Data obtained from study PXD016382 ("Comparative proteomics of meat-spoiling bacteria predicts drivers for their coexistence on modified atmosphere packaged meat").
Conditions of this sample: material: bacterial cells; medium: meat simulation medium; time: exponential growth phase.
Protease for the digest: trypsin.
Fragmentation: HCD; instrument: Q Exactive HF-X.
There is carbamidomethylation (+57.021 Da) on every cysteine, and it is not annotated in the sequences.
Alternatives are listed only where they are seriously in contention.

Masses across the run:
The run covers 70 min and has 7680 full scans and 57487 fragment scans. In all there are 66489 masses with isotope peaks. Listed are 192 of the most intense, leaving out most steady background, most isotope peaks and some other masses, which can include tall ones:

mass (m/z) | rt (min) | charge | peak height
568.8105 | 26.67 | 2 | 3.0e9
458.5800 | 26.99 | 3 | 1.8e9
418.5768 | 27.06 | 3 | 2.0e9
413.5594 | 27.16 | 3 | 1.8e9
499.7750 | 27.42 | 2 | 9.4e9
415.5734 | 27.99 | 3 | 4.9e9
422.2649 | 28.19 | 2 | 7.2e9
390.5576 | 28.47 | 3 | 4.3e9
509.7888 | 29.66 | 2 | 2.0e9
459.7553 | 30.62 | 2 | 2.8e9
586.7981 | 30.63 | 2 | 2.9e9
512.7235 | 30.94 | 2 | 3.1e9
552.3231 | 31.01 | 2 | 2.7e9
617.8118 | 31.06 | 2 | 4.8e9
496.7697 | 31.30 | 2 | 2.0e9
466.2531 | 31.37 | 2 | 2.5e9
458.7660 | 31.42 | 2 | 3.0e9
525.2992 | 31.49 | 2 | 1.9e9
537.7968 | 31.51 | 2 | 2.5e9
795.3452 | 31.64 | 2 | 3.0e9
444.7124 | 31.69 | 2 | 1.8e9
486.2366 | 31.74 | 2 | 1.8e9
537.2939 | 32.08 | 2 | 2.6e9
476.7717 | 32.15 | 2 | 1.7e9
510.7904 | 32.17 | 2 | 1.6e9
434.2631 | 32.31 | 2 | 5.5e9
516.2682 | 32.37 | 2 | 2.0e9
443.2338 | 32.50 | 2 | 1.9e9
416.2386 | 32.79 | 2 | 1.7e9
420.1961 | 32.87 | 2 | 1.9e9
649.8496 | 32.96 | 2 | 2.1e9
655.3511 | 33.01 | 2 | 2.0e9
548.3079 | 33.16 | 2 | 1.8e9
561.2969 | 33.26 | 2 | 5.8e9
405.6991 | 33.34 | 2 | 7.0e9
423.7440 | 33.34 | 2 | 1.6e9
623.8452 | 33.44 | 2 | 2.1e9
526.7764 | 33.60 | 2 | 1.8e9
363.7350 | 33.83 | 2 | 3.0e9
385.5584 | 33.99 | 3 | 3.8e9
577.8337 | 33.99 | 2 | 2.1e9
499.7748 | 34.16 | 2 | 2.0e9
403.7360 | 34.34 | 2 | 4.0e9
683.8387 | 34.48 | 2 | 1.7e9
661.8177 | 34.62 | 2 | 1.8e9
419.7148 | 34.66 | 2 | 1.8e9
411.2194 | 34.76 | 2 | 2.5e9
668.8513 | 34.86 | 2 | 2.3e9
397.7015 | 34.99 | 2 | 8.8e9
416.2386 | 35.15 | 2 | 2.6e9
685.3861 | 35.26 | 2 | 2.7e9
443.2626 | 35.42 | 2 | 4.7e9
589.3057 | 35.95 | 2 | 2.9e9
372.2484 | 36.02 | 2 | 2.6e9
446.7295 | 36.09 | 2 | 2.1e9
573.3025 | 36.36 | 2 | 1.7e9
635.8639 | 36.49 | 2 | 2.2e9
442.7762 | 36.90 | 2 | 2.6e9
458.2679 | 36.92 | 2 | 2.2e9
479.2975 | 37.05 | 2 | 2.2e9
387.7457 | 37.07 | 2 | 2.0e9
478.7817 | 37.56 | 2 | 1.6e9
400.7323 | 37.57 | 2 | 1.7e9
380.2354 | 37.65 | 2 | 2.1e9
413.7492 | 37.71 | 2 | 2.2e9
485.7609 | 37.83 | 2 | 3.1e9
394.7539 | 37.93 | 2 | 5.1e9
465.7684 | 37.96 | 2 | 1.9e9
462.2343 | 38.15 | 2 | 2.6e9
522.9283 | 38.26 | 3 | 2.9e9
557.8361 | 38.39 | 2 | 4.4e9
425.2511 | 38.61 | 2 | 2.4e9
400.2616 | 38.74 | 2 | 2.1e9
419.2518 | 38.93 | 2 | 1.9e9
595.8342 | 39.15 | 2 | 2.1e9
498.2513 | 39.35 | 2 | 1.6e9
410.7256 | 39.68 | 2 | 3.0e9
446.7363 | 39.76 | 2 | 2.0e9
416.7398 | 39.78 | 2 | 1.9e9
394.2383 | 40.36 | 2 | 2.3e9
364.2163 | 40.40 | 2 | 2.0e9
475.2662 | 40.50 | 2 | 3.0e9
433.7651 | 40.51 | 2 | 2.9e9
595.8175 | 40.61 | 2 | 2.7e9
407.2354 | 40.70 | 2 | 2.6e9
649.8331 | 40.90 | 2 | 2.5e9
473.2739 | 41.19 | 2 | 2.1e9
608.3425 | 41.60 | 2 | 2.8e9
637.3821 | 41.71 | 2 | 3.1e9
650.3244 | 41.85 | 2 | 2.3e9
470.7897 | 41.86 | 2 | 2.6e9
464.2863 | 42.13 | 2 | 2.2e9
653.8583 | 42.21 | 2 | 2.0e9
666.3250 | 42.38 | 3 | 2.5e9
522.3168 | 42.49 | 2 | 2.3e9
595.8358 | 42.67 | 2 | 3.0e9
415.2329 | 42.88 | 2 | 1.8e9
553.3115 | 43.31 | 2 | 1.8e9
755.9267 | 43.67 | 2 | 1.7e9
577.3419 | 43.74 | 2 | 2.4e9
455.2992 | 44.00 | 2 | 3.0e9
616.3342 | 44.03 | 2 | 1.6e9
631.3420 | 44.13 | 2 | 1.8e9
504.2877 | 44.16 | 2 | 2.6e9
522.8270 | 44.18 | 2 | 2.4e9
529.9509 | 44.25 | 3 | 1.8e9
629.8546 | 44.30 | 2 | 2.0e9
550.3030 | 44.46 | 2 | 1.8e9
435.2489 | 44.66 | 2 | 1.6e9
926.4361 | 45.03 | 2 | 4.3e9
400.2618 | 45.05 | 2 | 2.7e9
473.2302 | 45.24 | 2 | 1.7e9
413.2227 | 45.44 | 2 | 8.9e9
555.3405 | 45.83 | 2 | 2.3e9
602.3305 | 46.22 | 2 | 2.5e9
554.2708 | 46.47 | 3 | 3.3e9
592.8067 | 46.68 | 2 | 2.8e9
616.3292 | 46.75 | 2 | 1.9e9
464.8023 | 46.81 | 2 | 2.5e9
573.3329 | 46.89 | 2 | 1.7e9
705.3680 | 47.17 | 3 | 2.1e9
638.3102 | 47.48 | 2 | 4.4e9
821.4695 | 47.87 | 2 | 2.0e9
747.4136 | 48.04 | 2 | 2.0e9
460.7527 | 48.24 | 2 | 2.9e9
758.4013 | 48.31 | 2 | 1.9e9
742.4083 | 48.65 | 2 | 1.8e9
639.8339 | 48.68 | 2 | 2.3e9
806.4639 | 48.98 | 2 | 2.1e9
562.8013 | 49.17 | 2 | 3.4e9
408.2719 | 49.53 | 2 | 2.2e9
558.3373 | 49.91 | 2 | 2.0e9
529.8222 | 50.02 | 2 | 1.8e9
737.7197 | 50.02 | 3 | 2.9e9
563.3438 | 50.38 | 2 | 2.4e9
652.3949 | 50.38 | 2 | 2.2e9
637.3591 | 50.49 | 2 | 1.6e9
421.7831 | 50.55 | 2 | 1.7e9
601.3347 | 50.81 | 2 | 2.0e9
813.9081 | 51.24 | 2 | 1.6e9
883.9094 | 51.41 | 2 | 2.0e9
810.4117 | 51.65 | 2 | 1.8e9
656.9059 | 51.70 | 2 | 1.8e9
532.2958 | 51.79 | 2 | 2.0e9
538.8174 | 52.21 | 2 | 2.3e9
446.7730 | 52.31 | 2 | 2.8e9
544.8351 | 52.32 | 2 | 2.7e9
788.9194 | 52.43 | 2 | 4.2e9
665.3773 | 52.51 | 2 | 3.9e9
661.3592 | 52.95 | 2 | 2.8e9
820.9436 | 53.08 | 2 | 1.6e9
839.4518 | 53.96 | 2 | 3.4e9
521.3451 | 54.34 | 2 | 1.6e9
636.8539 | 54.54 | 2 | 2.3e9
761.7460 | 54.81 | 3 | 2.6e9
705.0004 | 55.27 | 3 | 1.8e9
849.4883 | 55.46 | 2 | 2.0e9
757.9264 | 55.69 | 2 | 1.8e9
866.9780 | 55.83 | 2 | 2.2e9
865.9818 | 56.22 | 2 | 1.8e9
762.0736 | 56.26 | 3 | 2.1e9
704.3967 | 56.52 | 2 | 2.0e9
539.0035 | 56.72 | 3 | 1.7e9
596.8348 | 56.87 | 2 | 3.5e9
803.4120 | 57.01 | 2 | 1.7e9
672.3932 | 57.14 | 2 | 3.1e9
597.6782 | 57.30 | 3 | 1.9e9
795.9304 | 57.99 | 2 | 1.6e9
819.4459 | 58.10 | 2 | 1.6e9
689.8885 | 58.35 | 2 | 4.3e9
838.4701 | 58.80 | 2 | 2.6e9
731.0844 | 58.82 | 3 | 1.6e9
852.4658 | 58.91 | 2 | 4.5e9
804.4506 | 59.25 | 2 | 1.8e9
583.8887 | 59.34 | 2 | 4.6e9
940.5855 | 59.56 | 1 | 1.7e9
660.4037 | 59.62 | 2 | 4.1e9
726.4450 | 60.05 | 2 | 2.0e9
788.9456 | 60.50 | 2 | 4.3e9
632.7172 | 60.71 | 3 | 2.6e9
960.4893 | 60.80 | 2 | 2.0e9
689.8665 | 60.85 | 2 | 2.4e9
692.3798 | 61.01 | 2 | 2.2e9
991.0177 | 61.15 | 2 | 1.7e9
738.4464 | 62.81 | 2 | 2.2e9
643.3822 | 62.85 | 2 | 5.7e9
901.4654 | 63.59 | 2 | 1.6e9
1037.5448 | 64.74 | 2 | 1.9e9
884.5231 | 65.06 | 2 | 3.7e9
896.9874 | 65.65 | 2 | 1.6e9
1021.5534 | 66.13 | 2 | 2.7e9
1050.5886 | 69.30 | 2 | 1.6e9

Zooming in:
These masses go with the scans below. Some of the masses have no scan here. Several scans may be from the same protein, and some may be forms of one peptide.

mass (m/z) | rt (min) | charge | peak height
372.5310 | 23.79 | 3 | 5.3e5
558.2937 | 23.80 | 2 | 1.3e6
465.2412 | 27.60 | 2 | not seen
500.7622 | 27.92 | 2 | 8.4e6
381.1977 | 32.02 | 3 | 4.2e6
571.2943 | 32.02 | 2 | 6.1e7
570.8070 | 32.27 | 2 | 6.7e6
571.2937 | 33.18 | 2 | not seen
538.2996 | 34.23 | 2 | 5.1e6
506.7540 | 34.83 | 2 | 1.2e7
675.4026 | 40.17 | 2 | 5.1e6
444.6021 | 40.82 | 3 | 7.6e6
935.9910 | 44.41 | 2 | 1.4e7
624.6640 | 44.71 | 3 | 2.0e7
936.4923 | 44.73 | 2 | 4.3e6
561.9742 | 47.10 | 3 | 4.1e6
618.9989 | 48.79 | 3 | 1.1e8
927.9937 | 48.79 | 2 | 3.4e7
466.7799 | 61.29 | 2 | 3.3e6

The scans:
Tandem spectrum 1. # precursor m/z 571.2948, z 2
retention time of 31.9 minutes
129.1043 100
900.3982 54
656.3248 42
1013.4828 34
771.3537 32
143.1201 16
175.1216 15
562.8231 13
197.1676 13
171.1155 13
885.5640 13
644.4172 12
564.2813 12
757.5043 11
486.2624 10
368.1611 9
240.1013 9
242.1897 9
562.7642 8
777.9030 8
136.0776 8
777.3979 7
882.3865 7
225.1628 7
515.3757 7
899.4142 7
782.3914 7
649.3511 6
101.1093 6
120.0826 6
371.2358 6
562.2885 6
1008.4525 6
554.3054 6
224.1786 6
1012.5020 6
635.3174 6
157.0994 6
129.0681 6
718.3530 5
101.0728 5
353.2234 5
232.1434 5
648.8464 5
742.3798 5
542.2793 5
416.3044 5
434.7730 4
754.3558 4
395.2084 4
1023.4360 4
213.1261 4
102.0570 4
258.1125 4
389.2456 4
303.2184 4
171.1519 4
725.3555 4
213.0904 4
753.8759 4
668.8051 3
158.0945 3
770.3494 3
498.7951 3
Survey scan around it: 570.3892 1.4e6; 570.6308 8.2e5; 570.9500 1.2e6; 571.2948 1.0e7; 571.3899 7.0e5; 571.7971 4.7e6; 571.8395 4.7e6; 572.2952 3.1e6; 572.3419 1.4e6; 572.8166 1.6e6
Sequences that fit:
1. KLEN[+0.9840]NFYGR [99%]
Peak identities:
mz,ion
101.1093,a1
102.0570,imm E
120.0826,imm F
136.0776,imm Y
158.0945,y1-NH3
175.1216,y1
224.1786,b2-H2O
225.1628,b2-NH3
232.1434,y2
242.1897,b2
353.2234,b3-H2O
371.2358,b3
395.2084,y3
486.2624,b4
542.2793,y4
562.2885,precursor-H2O^2
656.3248,y5
771.3537,y6
882.3865,y7-H2O
900.3982,y7
1013.4828,y8

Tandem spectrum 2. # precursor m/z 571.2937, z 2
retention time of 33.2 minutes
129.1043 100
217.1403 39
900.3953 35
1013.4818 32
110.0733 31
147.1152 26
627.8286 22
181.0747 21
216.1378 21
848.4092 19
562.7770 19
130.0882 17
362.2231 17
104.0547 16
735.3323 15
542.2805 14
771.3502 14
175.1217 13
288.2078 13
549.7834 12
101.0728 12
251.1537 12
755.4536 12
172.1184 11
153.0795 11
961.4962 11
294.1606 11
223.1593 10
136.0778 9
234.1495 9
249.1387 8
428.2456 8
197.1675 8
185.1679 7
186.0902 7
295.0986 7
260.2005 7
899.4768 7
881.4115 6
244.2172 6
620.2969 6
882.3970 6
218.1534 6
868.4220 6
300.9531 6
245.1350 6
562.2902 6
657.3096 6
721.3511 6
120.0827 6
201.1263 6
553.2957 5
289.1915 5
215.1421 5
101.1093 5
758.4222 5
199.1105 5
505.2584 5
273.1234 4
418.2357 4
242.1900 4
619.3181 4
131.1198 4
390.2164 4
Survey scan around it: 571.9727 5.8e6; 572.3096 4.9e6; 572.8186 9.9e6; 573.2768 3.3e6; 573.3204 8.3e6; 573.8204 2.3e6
The same precursor as scan 1. A modification may sit on another residue here, which would move the fragments between the two sites. Shared peaks include scan 1's b2, y1, y4, y6, y7 and y8.
Sequences that fit:
1. KLENN[+0.9840]FYGR [95%]
Peak identities:
mz,ion
101.1093,a1
120.0827,imm F
136.0778,imm Y
175.1217,y1
242.1900,b2
542.2805,y4
562.2902,precursor-H2O^2
562.7770,precursor-NH3^2
657.3096,y5
771.3502,y6
900.3953,y7
1013.4818,y8

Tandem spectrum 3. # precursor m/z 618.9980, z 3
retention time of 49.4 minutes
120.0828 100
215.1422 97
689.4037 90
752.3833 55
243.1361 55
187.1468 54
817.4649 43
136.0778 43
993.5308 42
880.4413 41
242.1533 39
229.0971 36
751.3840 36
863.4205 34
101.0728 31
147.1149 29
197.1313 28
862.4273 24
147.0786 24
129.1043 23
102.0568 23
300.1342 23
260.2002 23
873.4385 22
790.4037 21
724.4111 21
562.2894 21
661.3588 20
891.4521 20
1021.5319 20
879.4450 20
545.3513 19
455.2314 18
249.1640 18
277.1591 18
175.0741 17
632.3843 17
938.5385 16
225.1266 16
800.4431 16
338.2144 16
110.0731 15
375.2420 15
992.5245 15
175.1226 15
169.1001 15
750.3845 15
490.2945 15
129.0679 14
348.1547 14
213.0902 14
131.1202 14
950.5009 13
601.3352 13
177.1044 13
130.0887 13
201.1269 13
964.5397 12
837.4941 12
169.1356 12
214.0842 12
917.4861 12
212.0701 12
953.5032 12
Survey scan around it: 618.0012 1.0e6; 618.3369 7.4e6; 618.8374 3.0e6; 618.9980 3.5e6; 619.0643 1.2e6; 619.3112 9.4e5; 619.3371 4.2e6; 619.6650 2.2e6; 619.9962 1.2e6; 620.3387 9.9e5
Sequences that fit:
1. HPMPVVETFQGSGIISR [99%]
Peak identities:
mz,ion
101.0728,imm Q
102.0568,imm E
110.0731,imm H
120.0828,imm F
175.1226,y1
348.1547,b3-H2O
375.2420,y3
545.3513,y5
562.2894,b5
632.3843,y6
661.3588,b6
689.4037,y7
790.4037,b7
800.4431,y8-NH3
817.4649,y8
873.4385,b8-H2O
891.4521,b8
964.5397,y9

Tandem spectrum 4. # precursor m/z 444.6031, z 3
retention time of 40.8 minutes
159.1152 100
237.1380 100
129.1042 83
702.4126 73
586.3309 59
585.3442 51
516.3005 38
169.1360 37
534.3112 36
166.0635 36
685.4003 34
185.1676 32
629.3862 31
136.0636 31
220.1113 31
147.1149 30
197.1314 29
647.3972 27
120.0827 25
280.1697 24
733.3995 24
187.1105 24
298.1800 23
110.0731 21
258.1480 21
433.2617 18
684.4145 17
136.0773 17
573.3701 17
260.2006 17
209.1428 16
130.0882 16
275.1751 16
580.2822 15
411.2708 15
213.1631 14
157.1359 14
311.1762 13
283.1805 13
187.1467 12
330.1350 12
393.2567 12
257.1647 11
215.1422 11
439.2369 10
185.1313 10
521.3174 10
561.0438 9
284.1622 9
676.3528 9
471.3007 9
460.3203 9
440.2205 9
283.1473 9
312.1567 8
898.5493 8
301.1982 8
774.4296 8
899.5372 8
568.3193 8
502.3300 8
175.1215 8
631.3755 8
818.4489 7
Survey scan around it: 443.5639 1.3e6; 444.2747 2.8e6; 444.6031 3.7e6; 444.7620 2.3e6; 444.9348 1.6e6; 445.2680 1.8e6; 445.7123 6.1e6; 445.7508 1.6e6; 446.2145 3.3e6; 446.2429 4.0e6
Sequences that fit:
1. VHPVTLVN[-17.0265]TLQK [75%]
Peak identities:
mz,ion
110.0731,imm H
129.1042,y1-H2O
130.0882,y1-NH3
147.1149,y1
209.1428,a2
237.1380,b2
257.1647,y2-H2O
258.1480,y2-NH3
275.1751,y2
280.1697,internal-PVT-H2O
298.1800,internal-PVT
433.2617,b4
440.2205,internal-N[-17.0265]TLQ
471.3007,y4-H2O
516.3005,b5-H2O
534.3112,b5
568.3193,y5-H2O
586.3309,y5
629.3862,b6-H2O
647.3972,b6
685.4003,y6
899.5372,y8

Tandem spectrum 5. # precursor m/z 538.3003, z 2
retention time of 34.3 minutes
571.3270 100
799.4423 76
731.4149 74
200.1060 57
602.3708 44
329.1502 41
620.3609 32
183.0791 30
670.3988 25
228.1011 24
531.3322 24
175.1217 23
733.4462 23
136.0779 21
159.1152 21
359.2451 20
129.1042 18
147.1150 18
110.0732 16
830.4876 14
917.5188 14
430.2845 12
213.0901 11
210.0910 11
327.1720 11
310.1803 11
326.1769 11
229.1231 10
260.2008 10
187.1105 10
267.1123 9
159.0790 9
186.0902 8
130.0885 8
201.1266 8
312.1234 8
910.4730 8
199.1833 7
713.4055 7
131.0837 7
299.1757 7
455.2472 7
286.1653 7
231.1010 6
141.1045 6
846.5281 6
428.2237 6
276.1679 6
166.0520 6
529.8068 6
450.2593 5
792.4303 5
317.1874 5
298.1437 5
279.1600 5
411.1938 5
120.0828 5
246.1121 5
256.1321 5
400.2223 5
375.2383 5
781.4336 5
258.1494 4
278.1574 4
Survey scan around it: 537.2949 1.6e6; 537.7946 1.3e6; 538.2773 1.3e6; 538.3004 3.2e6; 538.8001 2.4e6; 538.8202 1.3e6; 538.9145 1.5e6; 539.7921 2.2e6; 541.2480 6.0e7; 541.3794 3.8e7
Sequences that fit:
1. ASSVEATAAIR [99%]
Peak identities:
mz,ion
131.0837,a2
159.0790,b2
175.1217,y1
228.1011,b3-H2O
246.1121,b3
327.1720,b4-H2O
359.2451,y3
430.2845,y4
450.2593,y9-H2O^2
531.3322,y5
602.3708,y6
713.4055,y7-H2O
731.4149,y7
830.4876,y8
917.5188,y9

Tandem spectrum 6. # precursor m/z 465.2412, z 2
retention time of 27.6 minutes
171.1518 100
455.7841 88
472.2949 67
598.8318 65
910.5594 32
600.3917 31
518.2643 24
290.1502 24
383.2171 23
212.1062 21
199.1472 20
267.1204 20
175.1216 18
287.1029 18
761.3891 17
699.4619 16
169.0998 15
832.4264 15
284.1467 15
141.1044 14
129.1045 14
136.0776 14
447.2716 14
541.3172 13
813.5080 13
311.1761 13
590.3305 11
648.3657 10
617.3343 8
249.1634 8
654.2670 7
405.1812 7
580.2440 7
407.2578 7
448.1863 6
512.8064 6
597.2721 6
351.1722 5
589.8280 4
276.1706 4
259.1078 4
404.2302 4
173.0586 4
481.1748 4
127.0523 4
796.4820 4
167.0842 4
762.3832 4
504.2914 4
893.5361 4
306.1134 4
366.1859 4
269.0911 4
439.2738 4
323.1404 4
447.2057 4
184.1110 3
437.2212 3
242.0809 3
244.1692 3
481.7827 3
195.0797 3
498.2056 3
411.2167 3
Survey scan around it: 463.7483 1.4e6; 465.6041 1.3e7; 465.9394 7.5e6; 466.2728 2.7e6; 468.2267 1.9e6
Sequences that fit:
1. PALEDQTR [85%]
Peak identities:
mz,ion
141.1044,a2
169.0998,b2
175.1216,y1
276.1706,y2
404.2302,y3
761.3891,y6
832.4264,y7

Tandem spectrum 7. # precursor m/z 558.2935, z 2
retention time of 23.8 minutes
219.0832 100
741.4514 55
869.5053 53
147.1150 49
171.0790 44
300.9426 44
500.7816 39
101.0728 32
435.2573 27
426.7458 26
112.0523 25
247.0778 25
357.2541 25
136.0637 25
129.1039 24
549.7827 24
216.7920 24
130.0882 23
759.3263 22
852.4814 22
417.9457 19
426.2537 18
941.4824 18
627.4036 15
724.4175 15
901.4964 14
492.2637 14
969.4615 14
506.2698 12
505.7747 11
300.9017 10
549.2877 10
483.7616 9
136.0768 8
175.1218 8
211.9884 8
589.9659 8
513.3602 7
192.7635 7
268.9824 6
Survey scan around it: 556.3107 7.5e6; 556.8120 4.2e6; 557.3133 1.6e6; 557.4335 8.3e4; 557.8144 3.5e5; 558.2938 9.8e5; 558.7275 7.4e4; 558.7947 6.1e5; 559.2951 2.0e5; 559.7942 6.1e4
Sequences that fit:
1. DMQNNRPIK [99%]
Peak identities:
mz,ion
101.0728,imm Q
129.1039,y1-H2O
130.0882,y1-NH3
147.1150,y1
219.0832,a2
247.0778,b2
357.2541,y3
426.7458,y7-NH3^2
435.2573,y7^2
492.2637,y8-NH3^2
500.7816,y8^2
513.3602,y4
549.2877,precursor-H2O^2
549.7827,precursor-NH3^2
627.4036,y5
724.4175,y6-NH3
741.4514,y6
759.3263,b6
852.4814,y7-NH3
869.5053,y7
969.4615,b8

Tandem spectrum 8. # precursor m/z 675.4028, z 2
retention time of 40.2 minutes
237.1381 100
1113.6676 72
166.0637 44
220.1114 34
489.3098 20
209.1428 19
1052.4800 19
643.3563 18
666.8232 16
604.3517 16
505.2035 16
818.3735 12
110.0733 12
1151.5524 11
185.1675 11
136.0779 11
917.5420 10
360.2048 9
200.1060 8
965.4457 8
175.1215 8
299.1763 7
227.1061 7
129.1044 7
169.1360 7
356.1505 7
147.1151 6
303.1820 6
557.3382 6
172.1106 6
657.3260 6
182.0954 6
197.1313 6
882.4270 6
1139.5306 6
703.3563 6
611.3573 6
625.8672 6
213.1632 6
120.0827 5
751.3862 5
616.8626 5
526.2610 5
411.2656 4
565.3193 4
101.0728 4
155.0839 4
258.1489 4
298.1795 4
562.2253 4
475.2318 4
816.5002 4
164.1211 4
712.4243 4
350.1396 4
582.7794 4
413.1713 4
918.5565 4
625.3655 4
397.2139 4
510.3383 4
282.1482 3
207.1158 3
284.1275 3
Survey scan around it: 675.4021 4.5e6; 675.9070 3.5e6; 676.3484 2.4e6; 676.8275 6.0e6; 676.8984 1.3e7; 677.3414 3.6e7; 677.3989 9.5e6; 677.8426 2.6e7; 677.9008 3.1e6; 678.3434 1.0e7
Sequences that fit:
1. VHPVTLVN[+0.9840]TLQK [75%]
Peak identities:
mz,ion
101.0728,imm Q
110.0733,imm H
129.1044,y1-H2O
147.1151,y1
209.1428,a2
237.1381,b2
258.1489,y2-NH3
298.1795,internal-PVT
411.2656,internal-PVTL
489.3098,y4
510.3383,internal-PVTLV
557.3382,y10^2
616.8626,y11-H2O^2
625.3655,internal-PVTLVN[+0.9840]
625.8672,y11^2
816.5002,y7
917.5420,y8
1113.6676,y10

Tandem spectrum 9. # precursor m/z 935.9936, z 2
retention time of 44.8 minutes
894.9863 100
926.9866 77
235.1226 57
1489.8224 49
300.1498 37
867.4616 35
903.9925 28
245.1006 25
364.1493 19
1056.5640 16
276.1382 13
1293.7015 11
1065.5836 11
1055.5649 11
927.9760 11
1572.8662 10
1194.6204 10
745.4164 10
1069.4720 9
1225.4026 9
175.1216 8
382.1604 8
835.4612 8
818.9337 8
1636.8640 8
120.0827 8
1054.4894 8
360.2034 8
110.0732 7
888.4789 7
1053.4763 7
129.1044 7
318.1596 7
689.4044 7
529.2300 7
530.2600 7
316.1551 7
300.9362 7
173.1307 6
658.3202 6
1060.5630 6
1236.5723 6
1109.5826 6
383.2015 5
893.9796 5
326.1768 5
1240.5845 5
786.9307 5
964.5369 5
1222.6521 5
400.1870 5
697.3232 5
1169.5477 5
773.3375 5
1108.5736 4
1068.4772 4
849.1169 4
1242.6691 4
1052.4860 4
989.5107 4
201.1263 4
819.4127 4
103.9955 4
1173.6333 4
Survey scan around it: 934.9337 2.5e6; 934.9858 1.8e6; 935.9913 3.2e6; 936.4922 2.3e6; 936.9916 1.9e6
Against scan 3, this peptide measures about 16.00 Da heavier. Shared peaks include that scan's y1, y7 and y9.
Sequences that fit:
1. HPM[+15.9949]PVVETFQGSGIISR [99%]
Peak identities:
mz,ion
110.0732,imm H
120.0827,imm F
173.1307,internal-IS-CO
175.1216,y1
201.1263,internal-IS
235.1226,b2
245.1006,internal-PM[+15.9949]
276.1382,internal-FQ
318.1596,b3-CH4SO
364.1493,b3-H2O
382.1604,b3
689.4044,y7
745.4164,y14^2
786.9307,y15-CH4SO^2
818.9337,y15^2
835.4612,y16-CH4SO^2
867.4616,y16^2
903.9925,precursor-CH4SO^2
926.9866,precursor-H2O^2
964.5369,y9
1065.5836,y10
1194.6204,y11
1293.7015,y12
1489.8224,y14
1572.8662,y15-CH4SO
1636.8640,y15

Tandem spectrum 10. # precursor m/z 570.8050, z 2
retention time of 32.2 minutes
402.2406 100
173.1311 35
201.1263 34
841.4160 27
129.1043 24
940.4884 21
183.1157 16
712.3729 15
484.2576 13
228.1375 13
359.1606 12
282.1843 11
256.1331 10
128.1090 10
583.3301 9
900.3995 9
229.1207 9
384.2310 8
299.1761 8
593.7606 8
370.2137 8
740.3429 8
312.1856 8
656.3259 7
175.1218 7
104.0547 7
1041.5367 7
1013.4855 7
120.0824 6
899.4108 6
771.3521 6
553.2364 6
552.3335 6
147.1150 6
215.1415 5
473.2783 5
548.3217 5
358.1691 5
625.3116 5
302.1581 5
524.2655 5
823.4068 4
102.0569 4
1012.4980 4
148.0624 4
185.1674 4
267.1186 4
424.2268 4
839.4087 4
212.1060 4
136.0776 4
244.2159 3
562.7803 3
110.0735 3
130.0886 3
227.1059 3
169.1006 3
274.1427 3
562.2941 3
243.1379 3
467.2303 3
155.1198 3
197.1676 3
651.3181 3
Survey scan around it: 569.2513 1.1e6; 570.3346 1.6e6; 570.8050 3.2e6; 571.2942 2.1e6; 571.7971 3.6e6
Relative to scan 2, the neutral mass is about 0.98 Da lighter. Shared peaks include scan 2's y1. Moved by the same mass: scan 2's y5 to 656.3259, y7 to 899.4108, y8 to 1012.4980.
Sequences that fit:
1. KLENNFYGR [90%]
Peak identities:
mz,ion
102.0569,imm E
120.0824,imm F
136.0776,imm Y
175.1218,y1
243.1379,b4^2
524.2655,y4-H2O
562.2941,precursor-NH3^2
656.3259,y5
899.4108,y7
1012.4980,y8

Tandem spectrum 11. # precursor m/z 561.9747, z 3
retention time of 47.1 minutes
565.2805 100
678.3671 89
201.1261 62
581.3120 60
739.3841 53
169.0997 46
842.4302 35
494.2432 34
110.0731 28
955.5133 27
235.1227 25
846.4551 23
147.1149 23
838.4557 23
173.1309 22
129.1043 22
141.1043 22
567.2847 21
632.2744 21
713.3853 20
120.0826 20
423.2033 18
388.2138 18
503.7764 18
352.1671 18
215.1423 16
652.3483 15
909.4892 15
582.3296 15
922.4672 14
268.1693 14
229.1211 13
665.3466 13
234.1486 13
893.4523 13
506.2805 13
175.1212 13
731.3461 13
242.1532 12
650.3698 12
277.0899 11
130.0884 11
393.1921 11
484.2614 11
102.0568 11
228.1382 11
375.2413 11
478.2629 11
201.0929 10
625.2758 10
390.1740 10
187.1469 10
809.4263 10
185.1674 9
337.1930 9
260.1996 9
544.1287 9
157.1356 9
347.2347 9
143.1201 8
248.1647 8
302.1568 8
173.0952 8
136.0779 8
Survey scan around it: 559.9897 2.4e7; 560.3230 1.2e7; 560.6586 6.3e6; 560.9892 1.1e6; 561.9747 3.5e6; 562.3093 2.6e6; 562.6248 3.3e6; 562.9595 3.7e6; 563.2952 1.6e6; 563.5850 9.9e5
Sequences that fit:
1. DVHAAAIPAVSAPHLGSA [99%]
Peak identities:
mz,ion
110.0731,imm H
268.1693,internal-PAV
352.1671,b3
388.2138,b8^2
393.1921,internal-SAPH
423.2033,b4
484.2614,y5
494.2432,b5
503.7764,y11^2
565.2805,b6
581.3120,y6
650.3698,a7
652.3483,y7
678.3671,b7
739.3841,y8
838.4557,y9
846.4551,b9
909.4892,y10

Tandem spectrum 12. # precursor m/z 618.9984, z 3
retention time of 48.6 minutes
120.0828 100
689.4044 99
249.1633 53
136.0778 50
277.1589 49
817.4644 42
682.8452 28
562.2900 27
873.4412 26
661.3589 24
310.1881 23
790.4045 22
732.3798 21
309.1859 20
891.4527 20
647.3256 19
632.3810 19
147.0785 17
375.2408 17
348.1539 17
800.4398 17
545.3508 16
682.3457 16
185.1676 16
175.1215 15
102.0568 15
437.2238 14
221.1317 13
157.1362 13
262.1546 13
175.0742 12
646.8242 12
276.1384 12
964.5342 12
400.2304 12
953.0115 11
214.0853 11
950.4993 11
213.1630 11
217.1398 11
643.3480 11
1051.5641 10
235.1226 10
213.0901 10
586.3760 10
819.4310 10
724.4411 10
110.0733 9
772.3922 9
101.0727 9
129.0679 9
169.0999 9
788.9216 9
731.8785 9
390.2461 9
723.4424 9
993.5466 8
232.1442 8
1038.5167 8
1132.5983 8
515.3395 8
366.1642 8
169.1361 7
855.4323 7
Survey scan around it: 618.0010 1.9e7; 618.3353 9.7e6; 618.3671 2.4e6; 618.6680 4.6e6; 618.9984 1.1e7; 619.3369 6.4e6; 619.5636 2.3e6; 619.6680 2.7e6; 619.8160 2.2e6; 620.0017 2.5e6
The same precursor as scan 3. Recurring here: that scan's b8, y1, y3, y5, y6, y7, y8 and y9.
Sequences that fit:
1. HPMPVVETFQGSGIISR [99%]
Peak identities:
mz,ion
101.0727,imm Q
102.0568,imm E
110.0733,imm H
120.0828,imm F
175.1215,y1
235.1226,b2
262.1546,y2
276.1384,internal-FQ
348.1539,b3-H2O
366.1642,b3
375.2408,y3
400.2304,y8-H2O^2
437.2238,b8-H2O^2
545.3508,y5
562.2900,b5
632.3810,y6
643.3480,b6-H2O
646.8242,b12-H2O^2
647.3256,b12-H2O^2+i
661.3589,b6
689.4044,y7
731.8785,b14-H2O^2
772.3922,b7-H2O
790.4045,b7
800.4398,y8-NH3
817.4644,y8
873.4412,b8-H2O
891.4527,b8
964.5342,y9
1038.5167,b9

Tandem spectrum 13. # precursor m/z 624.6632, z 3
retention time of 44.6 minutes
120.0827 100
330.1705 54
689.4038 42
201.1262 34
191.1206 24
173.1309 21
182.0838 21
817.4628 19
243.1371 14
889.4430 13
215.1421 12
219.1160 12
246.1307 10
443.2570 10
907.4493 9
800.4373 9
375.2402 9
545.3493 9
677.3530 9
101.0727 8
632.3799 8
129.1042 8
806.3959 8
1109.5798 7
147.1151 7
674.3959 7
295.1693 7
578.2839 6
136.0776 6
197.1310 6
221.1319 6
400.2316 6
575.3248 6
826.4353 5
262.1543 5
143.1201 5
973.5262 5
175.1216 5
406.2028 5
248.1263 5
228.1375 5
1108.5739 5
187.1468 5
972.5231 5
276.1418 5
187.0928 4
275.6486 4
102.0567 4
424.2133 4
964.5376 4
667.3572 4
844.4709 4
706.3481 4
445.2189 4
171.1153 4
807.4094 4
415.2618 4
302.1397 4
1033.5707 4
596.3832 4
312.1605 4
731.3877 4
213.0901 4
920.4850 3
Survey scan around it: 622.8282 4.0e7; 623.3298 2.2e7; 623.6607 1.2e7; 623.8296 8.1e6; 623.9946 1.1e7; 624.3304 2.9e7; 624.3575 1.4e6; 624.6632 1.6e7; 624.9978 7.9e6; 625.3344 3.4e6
Sequences that fit:
1. HPM[+15.9949]PVVETFQGSGIISR selected as M+1 [90%]
Peak identities:
mz,ion
101.0727,imm Q
102.0567,imm E
120.0827,imm F
143.1201,internal-GI-CO
171.1153,internal-GI
173.1309,internal-IS-CO
175.1216,y1
197.1310,internal-PV
201.1262,internal-IS
262.1543,y2
312.1605,internal-VET-H2O
330.1705,internal-VET
375.2402,y3
400.2316,y8-H2O^2
445.2189,b8-H2O^2
545.3493,y5
578.2839,b5
632.3799,y6
677.3530,b6
689.4038,y7
800.4373,y8-NH3
806.3959,b7
817.4628,y8
889.4430,b8-H2O
907.4493,b8
964.5376,y9

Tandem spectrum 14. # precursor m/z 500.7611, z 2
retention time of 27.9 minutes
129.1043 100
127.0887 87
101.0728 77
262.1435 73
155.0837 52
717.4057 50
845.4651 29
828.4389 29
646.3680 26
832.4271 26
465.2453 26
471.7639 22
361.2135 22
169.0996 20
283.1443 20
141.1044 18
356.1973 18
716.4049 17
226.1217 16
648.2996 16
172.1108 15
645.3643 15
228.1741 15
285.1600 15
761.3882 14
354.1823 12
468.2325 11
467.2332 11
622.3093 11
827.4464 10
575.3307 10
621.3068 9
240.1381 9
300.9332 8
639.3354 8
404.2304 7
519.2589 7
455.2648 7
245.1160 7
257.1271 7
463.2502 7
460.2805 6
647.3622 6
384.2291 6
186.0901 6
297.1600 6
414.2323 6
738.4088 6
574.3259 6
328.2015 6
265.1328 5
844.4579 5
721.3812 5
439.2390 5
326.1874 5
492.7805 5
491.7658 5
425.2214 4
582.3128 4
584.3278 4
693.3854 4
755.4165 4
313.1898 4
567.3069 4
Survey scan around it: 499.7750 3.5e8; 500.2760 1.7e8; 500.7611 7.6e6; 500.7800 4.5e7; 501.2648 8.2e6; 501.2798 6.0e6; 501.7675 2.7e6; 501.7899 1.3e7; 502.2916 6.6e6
Compared with scan 6, the neutral mass is about 71.04 Da heavier. The peaks in common include scan 6's y3, y6 and y7. Shifted by that mass: that scan's b2 to 240.1381 (b3 here).
Sequences that fit:
1. APALEDQTR [90%]
Peak identities:
mz,ion
101.0728,imm Q
141.1044,a2
169.0996,b2
240.1381,b3
404.2304,y3
465.2453,y8^2
519.2589,y4
648.2996,y5
761.3882,y6
832.4271,y7
Looks chimeric with: GPQAANVVKD/2 at m/z 499.77, with b2 155.0837, y2 262.1435, b3 283.1443, b4 354.1823, y3 361.2135, b5 425.2214, y4 460.2805, y5 574.3259, y6 645.3643, y7 716.4049, y8 844.4579

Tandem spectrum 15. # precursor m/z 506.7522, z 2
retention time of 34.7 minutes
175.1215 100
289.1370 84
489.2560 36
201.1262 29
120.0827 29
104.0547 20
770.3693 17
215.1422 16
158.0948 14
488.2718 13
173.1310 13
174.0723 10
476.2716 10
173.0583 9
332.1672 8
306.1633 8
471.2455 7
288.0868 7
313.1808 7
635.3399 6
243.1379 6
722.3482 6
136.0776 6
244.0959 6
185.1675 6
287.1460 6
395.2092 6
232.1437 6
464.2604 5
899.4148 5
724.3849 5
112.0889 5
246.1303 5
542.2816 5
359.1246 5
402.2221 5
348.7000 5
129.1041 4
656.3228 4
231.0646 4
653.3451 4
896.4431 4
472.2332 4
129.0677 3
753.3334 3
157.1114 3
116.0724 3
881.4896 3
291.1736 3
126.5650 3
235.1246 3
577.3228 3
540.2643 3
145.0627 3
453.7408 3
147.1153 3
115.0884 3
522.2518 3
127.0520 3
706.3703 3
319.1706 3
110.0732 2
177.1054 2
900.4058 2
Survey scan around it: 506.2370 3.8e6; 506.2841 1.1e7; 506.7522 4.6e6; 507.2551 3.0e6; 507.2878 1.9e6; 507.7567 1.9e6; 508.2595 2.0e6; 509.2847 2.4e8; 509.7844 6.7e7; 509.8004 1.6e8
Relative to scan 10, the neutral mass is about 128.11 Da lighter. Recurring here: scan 10's y1, y5 and y7.
Sequences that fit:
1. LENNFYGR [99%]
Peak identities:
mz,ion
112.0889,imm R-NH3
120.0827,imm F
136.0776,imm Y
157.1114,y1-H2O
158.0948,y1-NH3
175.1215,y1
215.1422,a2
232.1437,y2
243.1379,b2
395.2092,y3
542.2816,y4
656.3228,y5
770.3693,y6
899.4148,y7

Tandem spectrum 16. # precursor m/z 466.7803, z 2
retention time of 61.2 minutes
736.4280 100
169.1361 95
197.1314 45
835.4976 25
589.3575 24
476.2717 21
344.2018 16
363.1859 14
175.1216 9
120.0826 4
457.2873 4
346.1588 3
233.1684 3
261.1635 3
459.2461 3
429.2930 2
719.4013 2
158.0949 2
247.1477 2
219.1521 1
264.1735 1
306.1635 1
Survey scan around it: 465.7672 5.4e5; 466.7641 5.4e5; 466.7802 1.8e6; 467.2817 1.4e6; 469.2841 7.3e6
Sequences that fit:
1. PVFLLGMR [99%]
Peak identities:
mz,ion
120.0826,imm F
158.0949,y1-NH3
169.1361,a2
175.1216,y1
197.1314,b2
219.1521,internal-VF-CO
233.1684,internal-FL-CO
247.1477,internal-VF
261.1635,internal-FL
306.1635,y2
344.2018,b3
346.1588,y3-NH3
363.1859,y3
429.2930,a4
457.2873,b4
459.2461,y4-NH3
476.2717,y4
589.3575,y5
719.4013,y6-NH3
736.4280,y6
835.4976,y7

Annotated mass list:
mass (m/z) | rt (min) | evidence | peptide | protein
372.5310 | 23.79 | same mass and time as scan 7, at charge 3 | DMQNNRPIK | Acetolactate synthase AlsS (A0A1D2LI52)
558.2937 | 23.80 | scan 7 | DMQNNRPIK | Acetolactate synthase AlsS (A0A1D2LI52)
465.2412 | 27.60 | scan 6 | PALEDQTR | Acetolactate synthase AlsS (A0A1D2LI52)
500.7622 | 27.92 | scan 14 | APALEDQTR | Acetolactate synthase AlsS (A0A1D2LI52)
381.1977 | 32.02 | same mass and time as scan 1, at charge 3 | KLEN[+0.9840]NFYGR | Acetolactate synthase AlsS (A0A1D2LI52)
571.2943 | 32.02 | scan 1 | KLEN[+0.9840]NFYGR | Acetolactate synthase AlsS (A0A1D2LI52)
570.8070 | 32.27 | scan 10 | KLENNFYGR | Acetolactate synthase AlsS (A0A1D2LI52)
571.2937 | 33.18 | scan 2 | KLENN[+0.9840]FYGR | Acetolactate synthase AlsS (A0A1D2LI52)
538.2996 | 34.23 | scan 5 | ASSVEATAAIR | Acetolactate synthase AlsS (A0A1D2LI52)
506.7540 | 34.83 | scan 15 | LENNFYGR | Acetolactate synthase AlsS (A0A1D2LI52)
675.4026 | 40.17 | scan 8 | VHPVTLVN[+0.9840]TLQK (uncertain) | Acetolactate synthase AlsS (A0A1D2LI52), if the peptide is right
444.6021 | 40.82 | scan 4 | VHPVTLVN[-17.0265]TLQK (uncertain) | Acetolactate synthase AlsS (A0A1D2LI52), if the peptide is right
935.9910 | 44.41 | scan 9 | HPM[+15.9949]PVVETFQGSGIISR | Acetolactate synthase AlsS (A0A1D2LI52)
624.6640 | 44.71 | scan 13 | HPM[+15.9949]PVVETFQGSGIISR selected as M+1 | Acetolactate synthase AlsS (A0A1D2LI52)
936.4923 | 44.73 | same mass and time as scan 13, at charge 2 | HPM[+15.9949]PVVETFQGSGIISR selected as M+1 | Acetolactate synthase AlsS (A0A1D2LI52)
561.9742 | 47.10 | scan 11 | DVHAAAIPAVSAPHLGSA | Acetolactate synthase AlsS (A0A1D2LI52)
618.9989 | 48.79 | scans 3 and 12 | HPMPVVETFQGSGIISR | Acetolactate synthase AlsS (A0A1D2LI52)
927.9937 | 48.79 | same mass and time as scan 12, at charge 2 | HPMPVVETFQGSGIISR | Acetolactate synthase AlsS (A0A1D2LI52)
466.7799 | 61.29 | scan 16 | PVFLLGMR | Acetolactate synthase AlsS (A0A1D2LI52)

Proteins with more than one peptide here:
- Scans 1, 2, 3, 5, 6, 7, 9, 10, 11, 12, 13, 14, 15 and 16: 9 peptides of Acetolactate synthase AlsS (CNY62_11360, A0A1D2LI52). These scans cover residues 177-194, 212-230, 236-261 and 356-373 of its 562 residues. Scans 4 and 8 may belong here too.